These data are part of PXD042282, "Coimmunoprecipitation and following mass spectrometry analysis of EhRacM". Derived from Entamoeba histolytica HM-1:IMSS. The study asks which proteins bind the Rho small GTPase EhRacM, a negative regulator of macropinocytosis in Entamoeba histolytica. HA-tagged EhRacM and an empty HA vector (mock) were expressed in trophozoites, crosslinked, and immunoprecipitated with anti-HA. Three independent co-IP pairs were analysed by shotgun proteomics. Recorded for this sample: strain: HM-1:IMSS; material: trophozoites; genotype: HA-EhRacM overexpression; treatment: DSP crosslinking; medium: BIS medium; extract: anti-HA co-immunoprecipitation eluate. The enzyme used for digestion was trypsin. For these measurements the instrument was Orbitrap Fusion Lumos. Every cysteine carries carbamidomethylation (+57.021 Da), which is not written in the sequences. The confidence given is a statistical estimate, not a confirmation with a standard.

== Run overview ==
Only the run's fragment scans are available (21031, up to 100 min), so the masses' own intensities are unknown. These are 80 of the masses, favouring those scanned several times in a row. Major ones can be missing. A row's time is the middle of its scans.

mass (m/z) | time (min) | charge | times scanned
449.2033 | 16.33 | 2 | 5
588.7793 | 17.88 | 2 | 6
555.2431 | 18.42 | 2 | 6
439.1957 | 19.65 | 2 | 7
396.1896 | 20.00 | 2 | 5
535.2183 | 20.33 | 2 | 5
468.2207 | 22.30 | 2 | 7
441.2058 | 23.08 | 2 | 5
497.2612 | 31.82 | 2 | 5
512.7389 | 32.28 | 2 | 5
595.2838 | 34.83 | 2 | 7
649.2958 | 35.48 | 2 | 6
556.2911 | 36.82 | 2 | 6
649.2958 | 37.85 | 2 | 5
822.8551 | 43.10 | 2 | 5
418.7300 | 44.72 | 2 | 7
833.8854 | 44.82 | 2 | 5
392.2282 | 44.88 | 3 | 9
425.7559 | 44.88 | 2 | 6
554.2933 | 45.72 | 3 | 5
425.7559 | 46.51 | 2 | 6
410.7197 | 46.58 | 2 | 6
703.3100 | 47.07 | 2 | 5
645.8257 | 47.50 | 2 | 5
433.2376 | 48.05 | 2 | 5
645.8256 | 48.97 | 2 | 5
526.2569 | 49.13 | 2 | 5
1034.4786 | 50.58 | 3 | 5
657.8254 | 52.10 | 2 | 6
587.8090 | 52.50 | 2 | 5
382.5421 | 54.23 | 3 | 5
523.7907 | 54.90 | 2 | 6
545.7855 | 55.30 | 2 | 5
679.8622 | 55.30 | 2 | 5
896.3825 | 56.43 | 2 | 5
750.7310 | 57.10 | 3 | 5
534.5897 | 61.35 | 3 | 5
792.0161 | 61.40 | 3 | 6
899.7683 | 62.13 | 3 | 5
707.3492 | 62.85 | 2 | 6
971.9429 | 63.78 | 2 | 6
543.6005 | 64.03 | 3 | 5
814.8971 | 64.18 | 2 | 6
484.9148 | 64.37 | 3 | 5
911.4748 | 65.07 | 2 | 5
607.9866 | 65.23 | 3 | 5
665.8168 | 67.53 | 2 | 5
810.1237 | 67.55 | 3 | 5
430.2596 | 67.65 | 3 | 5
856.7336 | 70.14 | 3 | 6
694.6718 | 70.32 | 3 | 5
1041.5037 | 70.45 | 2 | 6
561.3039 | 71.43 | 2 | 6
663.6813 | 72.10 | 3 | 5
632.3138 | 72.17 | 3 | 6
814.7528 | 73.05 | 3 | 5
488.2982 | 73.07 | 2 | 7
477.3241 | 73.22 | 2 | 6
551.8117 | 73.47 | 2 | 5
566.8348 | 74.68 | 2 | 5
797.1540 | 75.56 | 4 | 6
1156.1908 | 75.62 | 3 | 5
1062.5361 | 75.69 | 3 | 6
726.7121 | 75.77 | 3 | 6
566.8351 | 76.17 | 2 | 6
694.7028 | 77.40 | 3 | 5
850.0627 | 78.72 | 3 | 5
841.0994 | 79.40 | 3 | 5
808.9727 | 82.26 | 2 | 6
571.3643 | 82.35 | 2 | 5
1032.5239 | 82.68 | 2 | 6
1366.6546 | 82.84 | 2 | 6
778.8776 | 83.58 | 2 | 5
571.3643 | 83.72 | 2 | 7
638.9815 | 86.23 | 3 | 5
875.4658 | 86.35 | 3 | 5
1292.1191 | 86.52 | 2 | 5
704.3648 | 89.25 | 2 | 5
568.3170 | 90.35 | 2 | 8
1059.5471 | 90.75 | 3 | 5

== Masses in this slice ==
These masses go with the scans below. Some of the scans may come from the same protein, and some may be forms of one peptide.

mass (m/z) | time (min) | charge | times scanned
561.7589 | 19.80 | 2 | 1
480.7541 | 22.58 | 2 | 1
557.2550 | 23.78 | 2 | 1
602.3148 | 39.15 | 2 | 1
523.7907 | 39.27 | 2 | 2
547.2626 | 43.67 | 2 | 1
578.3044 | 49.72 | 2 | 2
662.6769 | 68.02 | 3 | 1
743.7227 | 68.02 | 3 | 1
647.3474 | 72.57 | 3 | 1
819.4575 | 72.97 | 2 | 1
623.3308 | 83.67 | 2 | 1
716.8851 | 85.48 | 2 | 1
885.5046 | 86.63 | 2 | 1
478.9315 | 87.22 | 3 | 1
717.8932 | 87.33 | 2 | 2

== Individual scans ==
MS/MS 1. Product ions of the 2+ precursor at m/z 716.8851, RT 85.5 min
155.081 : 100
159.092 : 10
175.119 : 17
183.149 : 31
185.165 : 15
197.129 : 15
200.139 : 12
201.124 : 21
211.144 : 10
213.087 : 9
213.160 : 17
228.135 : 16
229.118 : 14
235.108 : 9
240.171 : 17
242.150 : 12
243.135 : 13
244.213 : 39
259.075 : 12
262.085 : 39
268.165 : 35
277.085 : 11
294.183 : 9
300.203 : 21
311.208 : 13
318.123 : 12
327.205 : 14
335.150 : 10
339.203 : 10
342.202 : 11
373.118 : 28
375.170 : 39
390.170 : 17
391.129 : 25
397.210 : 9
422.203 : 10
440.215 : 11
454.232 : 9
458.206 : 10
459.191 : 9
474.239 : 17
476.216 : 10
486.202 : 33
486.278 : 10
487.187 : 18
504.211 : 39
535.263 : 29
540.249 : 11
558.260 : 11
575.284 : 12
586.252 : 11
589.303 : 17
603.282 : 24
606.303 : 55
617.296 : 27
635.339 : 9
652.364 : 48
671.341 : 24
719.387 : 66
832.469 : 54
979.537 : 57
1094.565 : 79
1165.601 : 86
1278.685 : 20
Proposed peptides:
1. GPIADFLIATVCR (0.99)
Peak identities:
* 155.081 = b2
* 175.119 = y1
* 183.149 = int PI-CO
* 201.124 = int TV
* 211.144 = int PI
* 240.171 = a3
* 268.165 = b3
* 311.208 = a4
* 318.123 = y2-NH3
* 335.150 = y2
* 339.203 = b4
* 397.210 = int PIAD
* 454.232 = b5
* 535.263 = y4
* 606.303 = y5
* 719.387 = y6
* 832.469 = y7
* 979.537 = y8
* 1094.565 = y9
* 1165.601 = y10
* 1278.685 = y11

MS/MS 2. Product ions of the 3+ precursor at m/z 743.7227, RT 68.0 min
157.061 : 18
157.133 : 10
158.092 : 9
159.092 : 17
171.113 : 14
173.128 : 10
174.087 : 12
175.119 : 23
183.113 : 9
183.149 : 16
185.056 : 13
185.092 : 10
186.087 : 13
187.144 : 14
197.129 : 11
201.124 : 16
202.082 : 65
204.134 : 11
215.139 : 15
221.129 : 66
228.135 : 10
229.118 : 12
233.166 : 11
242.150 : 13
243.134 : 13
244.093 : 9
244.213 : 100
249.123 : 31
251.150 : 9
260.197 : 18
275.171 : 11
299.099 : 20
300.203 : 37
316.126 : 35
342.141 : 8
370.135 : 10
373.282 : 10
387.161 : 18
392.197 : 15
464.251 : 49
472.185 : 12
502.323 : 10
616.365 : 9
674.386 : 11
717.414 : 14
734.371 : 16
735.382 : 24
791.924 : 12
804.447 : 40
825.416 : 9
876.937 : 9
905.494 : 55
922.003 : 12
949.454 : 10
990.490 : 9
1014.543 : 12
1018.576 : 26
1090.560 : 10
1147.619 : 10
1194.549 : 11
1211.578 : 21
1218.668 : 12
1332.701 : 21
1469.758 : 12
Proposed peptides:
1. SNNAFILHNAELTSTNELLK (0.99)
Peak identities:
* 158.092 = int NA-CO
* 174.087 = a2
* 185.056 = b2-NH3
* 186.087 = int NA
* 187.144 = y3^2
* 197.129 = int LT-H2O
* 202.082 = b2
* 215.139 = int LT
* 243.134 = int EL
* 244.093 = int NE
* 251.150 = int LH
* 260.197 = y2
* 299.099 = b3-NH3
* 316.126 = b3
* 370.135 = b4-NH3
* 373.282 = y3
* 387.161 = b4
* 502.323 = y4
* 616.365 = y5
* 717.414 = y6
* 735.382 = y13^2
* 791.924 = y14^2
* 804.447 = y7
* 905.494 = y8
* 922.003 = y16^2
* 1014.543 = y18^2
* 1018.576 = y9
* 1147.619 = y10
* 1194.549 = b11-NH3
* 1211.578 = b11
* 1218.668 = y11
* 1332.701 = y12
* 1469.758 = y13

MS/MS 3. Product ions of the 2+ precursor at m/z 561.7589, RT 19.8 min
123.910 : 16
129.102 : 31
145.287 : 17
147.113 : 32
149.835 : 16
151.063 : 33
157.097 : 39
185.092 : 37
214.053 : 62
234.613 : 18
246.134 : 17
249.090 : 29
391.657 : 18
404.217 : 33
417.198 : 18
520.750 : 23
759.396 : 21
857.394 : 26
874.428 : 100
Proposed peptides:
1. TM[Oxidation]DNLQQEK (0.99)
Peak identities:
* 129.102 = y1-H2O
* 147.113 = y1
* 185.092 = b2-CH4SO
* 249.090 = b2
* 404.217 = y3
* 759.396 = y6
* 857.394 = y7-NH3
* 874.428 = y7

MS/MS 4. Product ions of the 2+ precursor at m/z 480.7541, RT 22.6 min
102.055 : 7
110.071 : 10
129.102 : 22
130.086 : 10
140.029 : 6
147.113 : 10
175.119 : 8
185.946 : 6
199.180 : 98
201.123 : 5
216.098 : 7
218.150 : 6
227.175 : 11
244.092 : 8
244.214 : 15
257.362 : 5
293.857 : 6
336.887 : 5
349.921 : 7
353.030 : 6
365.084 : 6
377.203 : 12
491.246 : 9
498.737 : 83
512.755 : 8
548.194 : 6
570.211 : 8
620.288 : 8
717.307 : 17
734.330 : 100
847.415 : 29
Proposed peptides:
1. LINENTEK (0.99)
Peak identities:
* 102.055 = E immonium
* 129.102 = y1-H2O
* 130.086 = y1-NH3
* 147.113 = y1
* 199.180 = a2
* 216.098 = int NT
* 227.175 = b2
* 244.092 = int NE
* 377.203 = y3
* 491.246 = y4
* 620.288 = y5
* 717.307 = y6-NH3
* 734.330 = y6
* 847.415 = y7

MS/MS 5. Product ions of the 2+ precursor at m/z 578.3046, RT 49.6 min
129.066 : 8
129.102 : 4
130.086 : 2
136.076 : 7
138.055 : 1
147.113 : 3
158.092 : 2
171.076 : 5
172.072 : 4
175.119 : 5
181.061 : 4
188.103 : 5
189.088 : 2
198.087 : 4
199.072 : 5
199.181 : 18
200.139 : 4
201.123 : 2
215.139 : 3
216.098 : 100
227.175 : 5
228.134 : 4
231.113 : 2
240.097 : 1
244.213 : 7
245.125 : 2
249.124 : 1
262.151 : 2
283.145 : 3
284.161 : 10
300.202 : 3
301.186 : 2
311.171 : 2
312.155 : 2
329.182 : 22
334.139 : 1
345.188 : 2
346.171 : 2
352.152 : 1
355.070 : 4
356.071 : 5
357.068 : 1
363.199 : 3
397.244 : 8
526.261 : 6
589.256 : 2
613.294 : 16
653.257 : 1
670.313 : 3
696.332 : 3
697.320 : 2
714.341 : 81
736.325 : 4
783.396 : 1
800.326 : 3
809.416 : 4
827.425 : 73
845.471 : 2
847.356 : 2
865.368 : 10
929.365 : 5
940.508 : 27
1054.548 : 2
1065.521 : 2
Proposed peptides:
1. TNIITSYTSR (0.99)
Peak identities:
* 136.076 = Y immonium
* 158.092 = y1-NH3
* 171.076 = int TS-H2O
* 175.119 = y1
* 188.103 = a2
* 189.088 = int TS
* 198.087 = b2-H2O
* 199.072 = b2-NH3
* 199.181 = int II-CO
* 200.139 = int NI-CO
* 215.139 = int IT
* 216.098 = b2
* 227.175 = int II
* 228.134 = int NI
* 245.125 = y2-NH3
* 262.151 = y2
* 301.186 = a3
* 311.171 = b3-H2O
* 312.155 = b3-NH3
* 329.182 = b3
* 334.139 = int TSY-H2O
* 345.188 = y3-H2O
* 346.171 = y3-NH3
* 352.152 = int TSY
* 363.199 = y3
* 526.261 = y4
* 613.294 = y5
* 696.332 = y6-H2O
* 697.320 = y6-NH3
* 714.341 = y6
* 809.416 = y7-H2O
* 827.425 = y7
* 940.508 = y8
* 1054.548 = y9

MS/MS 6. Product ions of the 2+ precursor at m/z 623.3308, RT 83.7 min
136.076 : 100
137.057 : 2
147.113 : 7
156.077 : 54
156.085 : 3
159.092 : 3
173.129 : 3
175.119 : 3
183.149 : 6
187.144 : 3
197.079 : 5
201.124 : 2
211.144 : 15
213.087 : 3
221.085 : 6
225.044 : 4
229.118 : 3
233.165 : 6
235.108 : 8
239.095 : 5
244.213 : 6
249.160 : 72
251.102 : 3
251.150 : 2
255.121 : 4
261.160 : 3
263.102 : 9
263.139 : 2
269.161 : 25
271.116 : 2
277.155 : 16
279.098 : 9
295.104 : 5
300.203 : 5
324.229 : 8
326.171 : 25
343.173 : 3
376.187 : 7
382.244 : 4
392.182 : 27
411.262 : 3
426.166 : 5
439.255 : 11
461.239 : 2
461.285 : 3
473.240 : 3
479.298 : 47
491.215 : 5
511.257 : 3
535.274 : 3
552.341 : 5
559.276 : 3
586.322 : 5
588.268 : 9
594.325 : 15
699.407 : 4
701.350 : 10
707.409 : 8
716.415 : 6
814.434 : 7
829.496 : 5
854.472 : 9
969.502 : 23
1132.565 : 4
Proposed peptides:
1. LYDFIDPLIH (0.99)
Peak identities:
* 136.076 = Y immonium
* 156.077 = y1
* 183.149 = int PL-CO
* 201.124 = int ID-CO
* 211.144 = int PL
* 213.087 = int DP
* 229.118 = int ID
* 233.165 = int FI-CO
* 235.108 = int DF-CO
* 249.160 = a2
* 251.102 = int YD-CO
* 251.150 = y2-H2O
* 261.160 = int FI
* 263.102 = int DF
* 269.161 = y2
* 277.155 = b2
* 279.098 = int YD
* 324.229 = int PLI
* 326.171 = int IDP
* 376.187 = int DFI
* 382.244 = y3
* 392.182 = b3
* 426.166 = int YDF
* 439.255 = int IDPL
* 461.285 = y4-H2O
* 473.240 = int FIDP
* 479.298 = y4
* 491.215 = int DFID
* 594.325 = y5
* 707.409 = y6
* 854.472 = y7
* 969.502 = y8
* 1132.565 = y9

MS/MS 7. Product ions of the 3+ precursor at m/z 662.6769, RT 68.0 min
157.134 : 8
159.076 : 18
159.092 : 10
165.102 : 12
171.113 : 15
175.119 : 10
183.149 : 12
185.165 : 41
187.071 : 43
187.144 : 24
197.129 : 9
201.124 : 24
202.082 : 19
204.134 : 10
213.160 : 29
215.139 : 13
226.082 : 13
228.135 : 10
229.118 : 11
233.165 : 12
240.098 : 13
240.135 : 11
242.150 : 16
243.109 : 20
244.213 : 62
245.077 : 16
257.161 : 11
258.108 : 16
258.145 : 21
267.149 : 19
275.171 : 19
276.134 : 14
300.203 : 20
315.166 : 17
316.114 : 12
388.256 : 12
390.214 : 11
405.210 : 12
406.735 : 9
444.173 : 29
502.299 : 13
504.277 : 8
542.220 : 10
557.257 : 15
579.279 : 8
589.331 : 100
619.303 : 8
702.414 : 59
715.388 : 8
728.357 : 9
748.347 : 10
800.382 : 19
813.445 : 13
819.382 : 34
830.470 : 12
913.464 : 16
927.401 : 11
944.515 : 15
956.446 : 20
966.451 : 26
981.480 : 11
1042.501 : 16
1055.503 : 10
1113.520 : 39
Proposed peptides:
1. ADEQIKDLENQISNLQK (0.99)
Peak identities:
* 159.076 = a2
* 187.071 = b2
* 257.161 = y2-H2O
* 258.145 = y2-NH3
* 275.171 = y2
* 315.166 = int ISN
* 316.114 = b3
* 388.256 = y3
* 406.735 = y7-H2O^2
* 444.173 = b4
* 502.299 = y4
* 557.257 = b5
* 589.331 = y5
* 702.414 = y6
* 715.388 = y12^2
* 800.382 = b7
* 813.445 = y7-NH3
* 830.470 = y7
* 913.464 = b8
* 944.515 = y8
* 1042.501 = b9

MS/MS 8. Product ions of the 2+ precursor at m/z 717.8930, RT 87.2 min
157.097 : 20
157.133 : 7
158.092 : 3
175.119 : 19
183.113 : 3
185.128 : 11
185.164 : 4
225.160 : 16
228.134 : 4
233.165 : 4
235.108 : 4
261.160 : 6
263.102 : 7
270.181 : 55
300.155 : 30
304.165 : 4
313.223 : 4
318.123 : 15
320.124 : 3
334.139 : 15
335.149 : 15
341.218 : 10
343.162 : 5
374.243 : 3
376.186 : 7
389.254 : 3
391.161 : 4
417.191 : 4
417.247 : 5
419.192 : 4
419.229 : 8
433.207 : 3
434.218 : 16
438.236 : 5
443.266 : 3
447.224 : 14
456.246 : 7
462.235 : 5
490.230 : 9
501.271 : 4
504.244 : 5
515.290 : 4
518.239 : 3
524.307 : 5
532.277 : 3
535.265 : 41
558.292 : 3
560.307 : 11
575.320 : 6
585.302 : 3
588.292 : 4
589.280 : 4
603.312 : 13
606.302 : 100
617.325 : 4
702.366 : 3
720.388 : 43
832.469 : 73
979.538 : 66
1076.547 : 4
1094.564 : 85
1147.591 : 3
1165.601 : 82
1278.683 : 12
Proposed peptides:
1. GVIADFLIATVCR (0.99)
Peak identities:
* 157.097 = b2
* 157.133 = int IA-CO
* 158.092 = y1-NH3
* 175.119 = y1
* 185.128 = int IA
* 233.165 = int FL-CO
* 235.108 = int DF-CO
* 261.160 = int FL
* 263.102 = int DF
* 270.181 = b3
* 300.155 = int IAD
* 313.223 = a4
* 318.123 = y2-NH3
* 334.139 = int ADF
* 335.149 = y2
* 341.218 = b4
* 374.243 = int FLI
* 376.186 = int DFL
* 417.191 = y3-NH3
* 434.218 = y3
* 438.236 = b5-H2O
* 447.224 = int IADF
* 456.246 = b5
* 518.239 = y4-NH3
* 535.265 = y4
* 575.320 = a6
* 585.302 = b6-H2O
* 588.292 = y5-H2O
* 589.280 = y5-NH3
* 603.312 = b6
* 606.302 = y5
* 702.366 = y6-NH3
* 832.469 = y7
* 979.538 = y8
* 1076.547 = y9-H2O
* 1094.564 = y9
* 1147.591 = y10-H2O
* 1165.601 = y10
* 1278.683 = y11

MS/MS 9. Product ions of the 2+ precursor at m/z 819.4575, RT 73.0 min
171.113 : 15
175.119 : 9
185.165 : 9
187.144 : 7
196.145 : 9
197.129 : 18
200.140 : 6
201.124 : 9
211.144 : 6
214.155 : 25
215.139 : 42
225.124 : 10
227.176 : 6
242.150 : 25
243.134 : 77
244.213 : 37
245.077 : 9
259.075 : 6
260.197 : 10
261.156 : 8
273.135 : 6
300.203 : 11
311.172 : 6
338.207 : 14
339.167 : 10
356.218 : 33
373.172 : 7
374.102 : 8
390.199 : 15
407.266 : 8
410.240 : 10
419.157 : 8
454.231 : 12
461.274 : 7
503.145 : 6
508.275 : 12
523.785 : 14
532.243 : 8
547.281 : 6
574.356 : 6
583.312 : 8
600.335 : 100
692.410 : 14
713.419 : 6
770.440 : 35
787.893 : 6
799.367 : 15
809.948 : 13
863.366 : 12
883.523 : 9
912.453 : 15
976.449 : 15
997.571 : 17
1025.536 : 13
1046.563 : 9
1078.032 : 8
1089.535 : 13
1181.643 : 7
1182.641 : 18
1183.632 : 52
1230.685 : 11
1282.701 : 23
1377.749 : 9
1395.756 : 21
Proposed peptides:
1. ELLVGENIGLPINEK (0.99)
Peak identities:
* 171.113 = int IG
* 211.144 = int LP
* 215.139 = a2
* 225.124 = b2-H2O
* 227.176 = int LL
* 243.134 = b2
* 338.207 = b3-H2O
* 356.218 = b3
* 373.172 = y3-NH3
* 390.199 = y3
* 454.231 = int PINE
* 583.312 = y5-NH3
* 600.335 = y5
* 713.419 = y6
* 770.440 = y7
* 883.523 = y8
* 997.571 = y9
* 1183.632 = y11
* 1282.701 = y12

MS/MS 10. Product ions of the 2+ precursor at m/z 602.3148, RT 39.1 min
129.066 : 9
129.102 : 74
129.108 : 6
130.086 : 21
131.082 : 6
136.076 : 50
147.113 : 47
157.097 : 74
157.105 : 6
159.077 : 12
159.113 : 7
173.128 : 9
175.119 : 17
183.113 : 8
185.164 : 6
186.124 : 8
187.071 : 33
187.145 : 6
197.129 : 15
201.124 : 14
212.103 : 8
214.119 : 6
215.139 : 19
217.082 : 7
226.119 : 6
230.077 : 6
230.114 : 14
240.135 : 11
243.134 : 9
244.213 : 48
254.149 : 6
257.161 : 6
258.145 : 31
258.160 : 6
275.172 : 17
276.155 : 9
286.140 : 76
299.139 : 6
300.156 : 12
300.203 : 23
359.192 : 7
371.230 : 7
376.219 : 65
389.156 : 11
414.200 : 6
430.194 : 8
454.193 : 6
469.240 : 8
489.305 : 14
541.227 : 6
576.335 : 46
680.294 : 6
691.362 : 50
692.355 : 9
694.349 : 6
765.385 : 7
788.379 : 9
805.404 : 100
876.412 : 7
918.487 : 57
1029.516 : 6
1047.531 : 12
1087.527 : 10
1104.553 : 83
Proposed peptides:
1. VGELNDSITQK (0.99)
Peak identities:
* 129.102 = a2
* 130.086 = y1-NH3
* 147.113 = y1
* 157.097 = b2
* 159.077 = int GE-CO
* 173.128 = int SI-CO
* 183.113 = int SI-H2O
* 187.071 = int GE
* 187.145 = int IT-CO
* 197.129 = int IT-H2O
* 201.124 = int SI
* 212.103 = int TQ-H2O
* 215.139 = int IT
* 230.077 = int ND
* 230.114 = int TQ
* 243.134 = int EL
* 257.161 = y2-H2O
* 258.145 = a3
* 275.172 = y2
* 286.140 = b3
* 300.156 = int GEL
* 359.192 = y3-NH3
* 376.219 = y3
* 414.200 = int GELN
* 430.194 = int LNDS
* 489.305 = y4
* 576.335 = y5
* 691.362 = y6
* 788.379 = y7-NH3
* 805.404 = y7
* 918.487 = y8
* 1029.516 = y9-H2O
* 1047.531 = y9
* 1087.527 = y10-NH3
* 1104.553 = y10

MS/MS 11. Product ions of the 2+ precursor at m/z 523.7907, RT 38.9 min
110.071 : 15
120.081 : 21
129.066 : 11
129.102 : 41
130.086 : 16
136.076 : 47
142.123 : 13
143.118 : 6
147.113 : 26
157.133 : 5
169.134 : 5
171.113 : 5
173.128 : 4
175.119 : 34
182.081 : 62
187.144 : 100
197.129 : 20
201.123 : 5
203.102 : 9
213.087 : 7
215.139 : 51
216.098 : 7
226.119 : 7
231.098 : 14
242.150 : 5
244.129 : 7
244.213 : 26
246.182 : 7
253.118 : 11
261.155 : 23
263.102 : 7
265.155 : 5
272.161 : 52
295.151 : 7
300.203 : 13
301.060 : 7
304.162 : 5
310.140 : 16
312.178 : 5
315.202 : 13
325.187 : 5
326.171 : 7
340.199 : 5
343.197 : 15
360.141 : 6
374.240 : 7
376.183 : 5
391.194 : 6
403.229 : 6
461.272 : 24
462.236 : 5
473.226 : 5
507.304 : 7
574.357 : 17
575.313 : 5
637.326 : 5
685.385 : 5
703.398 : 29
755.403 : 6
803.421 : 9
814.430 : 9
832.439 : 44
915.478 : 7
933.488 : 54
Proposed peptides:
1. ITEELSQVK (0.99)
Peak identities:
* 129.102 = y1-H2O
* 130.086 = y1-NH3
* 147.113 = y1
* 173.128 = int LS-CO
* 187.144 = a2
* 197.129 = b2-H2O
* 201.123 = int LS
* 203.102 = int TE-CO
* 213.087 = int TE-H2O
* 215.139 = b2
* 216.098 = int SQ
* 231.098 = int TE
* 246.182 = y2
* 326.171 = b3-H2O
* 343.197 = y6-H2O^2
* 360.141 = int TEE
* 374.240 = y3
* 461.272 = y4
* 473.226 = b4
* 574.357 = y5
* 685.385 = y6-H2O
* 703.398 = y6
* 814.430 = y7-H2O
* 832.439 = y7
* 915.478 = y8-H2O
* 933.488 = y8

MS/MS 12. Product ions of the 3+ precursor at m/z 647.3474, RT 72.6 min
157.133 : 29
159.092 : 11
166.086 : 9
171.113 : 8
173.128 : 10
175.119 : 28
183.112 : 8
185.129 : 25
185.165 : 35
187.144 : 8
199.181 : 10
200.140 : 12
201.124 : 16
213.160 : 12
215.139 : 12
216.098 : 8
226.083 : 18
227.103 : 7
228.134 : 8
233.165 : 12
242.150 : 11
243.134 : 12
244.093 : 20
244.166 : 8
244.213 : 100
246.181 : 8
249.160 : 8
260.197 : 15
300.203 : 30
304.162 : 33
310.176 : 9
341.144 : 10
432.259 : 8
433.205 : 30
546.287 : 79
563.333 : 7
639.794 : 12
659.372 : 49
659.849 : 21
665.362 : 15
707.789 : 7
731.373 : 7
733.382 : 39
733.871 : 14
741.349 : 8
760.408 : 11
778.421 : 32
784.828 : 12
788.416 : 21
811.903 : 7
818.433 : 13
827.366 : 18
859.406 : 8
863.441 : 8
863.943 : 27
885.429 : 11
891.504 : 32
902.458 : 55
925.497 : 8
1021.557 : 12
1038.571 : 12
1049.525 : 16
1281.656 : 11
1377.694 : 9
Proposed peptides:
1. IAIQHTNLFNEIIEER (0.99)
Peak identities:
* 157.133 = a2
* 175.119 = y1
* 185.129 = b2
* 200.140 = int NL-CO
* 215.139 = int EI-CO
* 216.098 = int TN
* 226.083 = int NE-H2O
* 228.134 = int NL
* 242.150 = int IQ
* 243.134 = int EI
* 244.093 = int NE
* 304.162 = y2
* 433.205 = y3
* 546.287 = y4
* 563.333 = b5
* 659.372 = y5
* 760.408 = b7-H2O
* 778.421 = b7
* 788.416 = y6
* 885.429 = y7-NH3
* 891.504 = b8
* 902.458 = y7
* 1038.571 = b9
* 1049.525 = y8
* 1281.656 = b11
* 1377.694 = y11

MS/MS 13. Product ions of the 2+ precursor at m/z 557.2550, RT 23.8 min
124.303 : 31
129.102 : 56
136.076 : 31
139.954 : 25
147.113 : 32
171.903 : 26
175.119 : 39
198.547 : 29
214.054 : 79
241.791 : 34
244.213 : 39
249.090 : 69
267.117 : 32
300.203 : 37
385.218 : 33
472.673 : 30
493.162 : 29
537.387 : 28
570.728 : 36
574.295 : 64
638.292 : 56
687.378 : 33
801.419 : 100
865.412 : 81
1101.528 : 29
Proposed peptides:
1. TM[Oxidation]NLTM[Oxidation]AGSR (0.45)
Peak identities:
* 175.119 = y1
* 249.090 = b2
* 574.295 = y6-CH4SO
* 638.292 = y6
* 687.378 = y7-CH4SO
* 801.419 = y8-CH4SO
* 865.412 = y8

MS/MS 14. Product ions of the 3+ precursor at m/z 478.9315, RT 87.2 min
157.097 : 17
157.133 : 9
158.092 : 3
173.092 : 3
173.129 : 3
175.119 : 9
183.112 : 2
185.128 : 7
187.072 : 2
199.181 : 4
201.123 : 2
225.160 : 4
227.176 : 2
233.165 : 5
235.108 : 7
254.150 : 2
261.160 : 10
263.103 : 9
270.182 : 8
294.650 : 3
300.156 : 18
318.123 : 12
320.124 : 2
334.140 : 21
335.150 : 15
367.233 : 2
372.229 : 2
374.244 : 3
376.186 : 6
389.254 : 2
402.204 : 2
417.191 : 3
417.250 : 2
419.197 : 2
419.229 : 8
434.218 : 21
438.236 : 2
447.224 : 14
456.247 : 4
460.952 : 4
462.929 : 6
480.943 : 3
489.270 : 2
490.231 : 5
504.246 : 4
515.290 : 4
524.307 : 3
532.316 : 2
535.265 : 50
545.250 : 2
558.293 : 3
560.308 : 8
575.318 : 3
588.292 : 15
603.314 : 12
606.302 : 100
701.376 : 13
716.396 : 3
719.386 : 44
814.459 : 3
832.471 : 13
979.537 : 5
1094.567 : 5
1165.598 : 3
Same neutral mass as scan 8, at another charge and at about the same time. Recurring here: that scan's y2, y3, y4, y5, y7, y8, y9 and y10.
Proposed peptides:
1. GVIADFLIATVCR (0.99)
Peak identities:
* 157.097 = b2
* 157.133 = int IA-CO
* 158.092 = y1-NH3
* 173.092 = int AT
* 173.129 = int TV-CO
* 175.119 = y1
* 183.112 = int TV-H2O
* 185.128 = int IA
* 187.072 = int AD
* 199.181 = int LI-CO
* 201.123 = int TV
* 227.176 = int LI
* 233.165 = int FL-CO
* 235.108 = int DF-CO
* 261.160 = int FL
* 263.103 = int DF
* 270.182 = b3
* 294.650 = y5-H2O^2
* 300.156 = int IAD
* 318.123 = y2-NH3
* 334.140 = int ADF
* 335.150 = y2
* 374.244 = int FLI
* 376.186 = int DFL
* 417.191 = y3-NH3
* 434.218 = y3
* 438.236 = b5-H2O
* 447.224 = int IADF
* 456.247 = b5
* 489.270 = int DFLI
* 535.265 = y4
* 575.318 = a6
* 588.292 = y5-H2O
* 603.314 = b6
* 606.302 = y5
* 701.376 = y6-H2O
* 716.396 = b7
* 719.386 = y6
* 814.459 = y7-H2O
* 832.471 = y7
* 979.537 = y8
* 1094.567 = y9
* 1165.598 = y10

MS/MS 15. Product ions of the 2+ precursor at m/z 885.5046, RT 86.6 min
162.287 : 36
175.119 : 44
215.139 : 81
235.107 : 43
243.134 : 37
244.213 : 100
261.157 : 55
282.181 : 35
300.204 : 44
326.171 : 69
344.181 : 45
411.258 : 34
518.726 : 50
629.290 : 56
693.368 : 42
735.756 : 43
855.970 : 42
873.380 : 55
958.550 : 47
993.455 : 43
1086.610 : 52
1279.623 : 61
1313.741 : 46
Proposed peptides:
1. ELTLNIQEIQTLLNK (0.90)
Peak identities:
* 215.139 = a2
* 243.134 = b2
* 261.157 = y2
* 326.171 = b3-H2O
* 344.181 = b3
* 958.550 = y8
* 1086.610 = y9
* 1313.741 = y11

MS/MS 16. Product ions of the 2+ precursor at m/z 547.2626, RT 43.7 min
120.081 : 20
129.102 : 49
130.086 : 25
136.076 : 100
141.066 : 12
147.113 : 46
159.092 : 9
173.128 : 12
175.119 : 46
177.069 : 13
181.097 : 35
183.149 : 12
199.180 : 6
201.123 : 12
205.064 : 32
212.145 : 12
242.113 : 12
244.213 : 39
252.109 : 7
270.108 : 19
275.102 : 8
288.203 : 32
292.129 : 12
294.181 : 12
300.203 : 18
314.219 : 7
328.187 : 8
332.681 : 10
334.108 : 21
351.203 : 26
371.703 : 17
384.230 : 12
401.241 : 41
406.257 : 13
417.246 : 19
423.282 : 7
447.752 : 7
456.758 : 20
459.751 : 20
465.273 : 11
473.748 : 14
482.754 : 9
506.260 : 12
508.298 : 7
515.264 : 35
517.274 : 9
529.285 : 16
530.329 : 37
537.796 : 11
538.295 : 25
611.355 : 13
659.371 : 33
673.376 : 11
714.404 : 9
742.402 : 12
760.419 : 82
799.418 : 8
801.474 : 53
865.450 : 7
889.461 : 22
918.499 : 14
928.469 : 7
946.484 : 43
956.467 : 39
Proposed peptides:
1. M[Oxidation]GETELELR (0.99)
Peak identities:
* 141.066 = b2-CH4SO
* 175.119 = y1
* 177.069 = a2
* 205.064 = b2
* 270.108 = b3-CH4SO
* 288.203 = y2
* 334.108 = b3
* 417.246 = y3
* 473.748 = y8^2
* 515.264 = precursor-CH4SO^2
* 530.329 = y4
* 659.371 = y5
* 760.419 = y6
* 889.461 = y7
* 928.469 = y8-H2O
* 946.484 = y8

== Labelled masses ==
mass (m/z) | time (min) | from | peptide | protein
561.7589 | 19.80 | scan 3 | TM[Oxidation]DNLQQEK | Calponin-homology (CH) domain-containing protein (B1N2H9)
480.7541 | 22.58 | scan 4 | LINENTEK | Calponin-homology (CH) domain-containing protein (B1N2H9)
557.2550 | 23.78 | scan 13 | TM[Oxidation]NLTM[Oxidation]AGSR (only a guess) | Calponin-homology (CH) domain-containing protein (B1N2H9), if the peptide is right
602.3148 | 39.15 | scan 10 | VGELNDSITQK | Calponin-homology (CH) domain-containing protein (B1N2H9)
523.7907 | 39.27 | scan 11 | ITEELSQVK | Calponin-homology (CH) domain-containing protein (B1N2H9)
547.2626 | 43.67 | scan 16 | M[Oxidation]GETELELR | Calponin-homology (CH) domain-containing protein (B1N2H9)
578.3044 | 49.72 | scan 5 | TNIITSYTSR | Uncharacterized protein (C4MBJ8)
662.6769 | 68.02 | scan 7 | ADEQIKDLENQISNLQK | Calponin-homology (CH) domain-containing protein (B1N2H9)
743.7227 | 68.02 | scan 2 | SNNAFILHNAELTSTNELLK | Calponin-homology (CH) domain-containing protein (B1N2H9)
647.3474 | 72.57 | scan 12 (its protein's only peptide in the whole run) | IAIQHTNLFNEIIEER | UBX domain-containing protein (C4LUK0) (rests on one peptide)
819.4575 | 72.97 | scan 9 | ELLVGENIGLPINEK | Lecithin:cholesterol acyltransferase domain-containing protein (C4M2A9)
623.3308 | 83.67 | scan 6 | LYDFIDPLIH | Lecithin:cholesterol acyltransferase domain-containing protein (C4M2A9)
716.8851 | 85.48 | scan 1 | GPIADFLIATVCR | a variant or close relative of Uncharacterized protein (C4MBJ8)
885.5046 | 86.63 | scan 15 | ELTLNIQEIQTLLNK | Calponin-homology (CH) domain-containing protein (B1N2H9)
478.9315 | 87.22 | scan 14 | GVIADFLIATVCR | Uncharacterized protein (C4MBJ8)
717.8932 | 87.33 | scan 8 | GVIADFLIATVCR | Uncharacterized protein (C4MBJ8)

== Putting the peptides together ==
- Scans 1, 5, 8 and 14: 3 peptides of Uncharacterized protein (EHI_163240, C4MBJ8) or of its close relatives.
- Scans 2, 3, 4, 7, 10, 11, 15 and 16: 8 peptides of Calponin-homology (CH) domain-containing protein (EHI_011660, B1N2H9). These scans cover residues 320-328, 355-365, 404-411, 421-429, 471-490, 503-511, 558-572 and 703-719 of its 811 residues. Scan 13 may belong here too.
- Scans 6 and 9: 2 peptides of Lecithin:cholesterol acyltransferase domain-containing protein (EHI_136400, C4M2A9). These scans cover residues 222-236 and 385-394 of its 394 residues.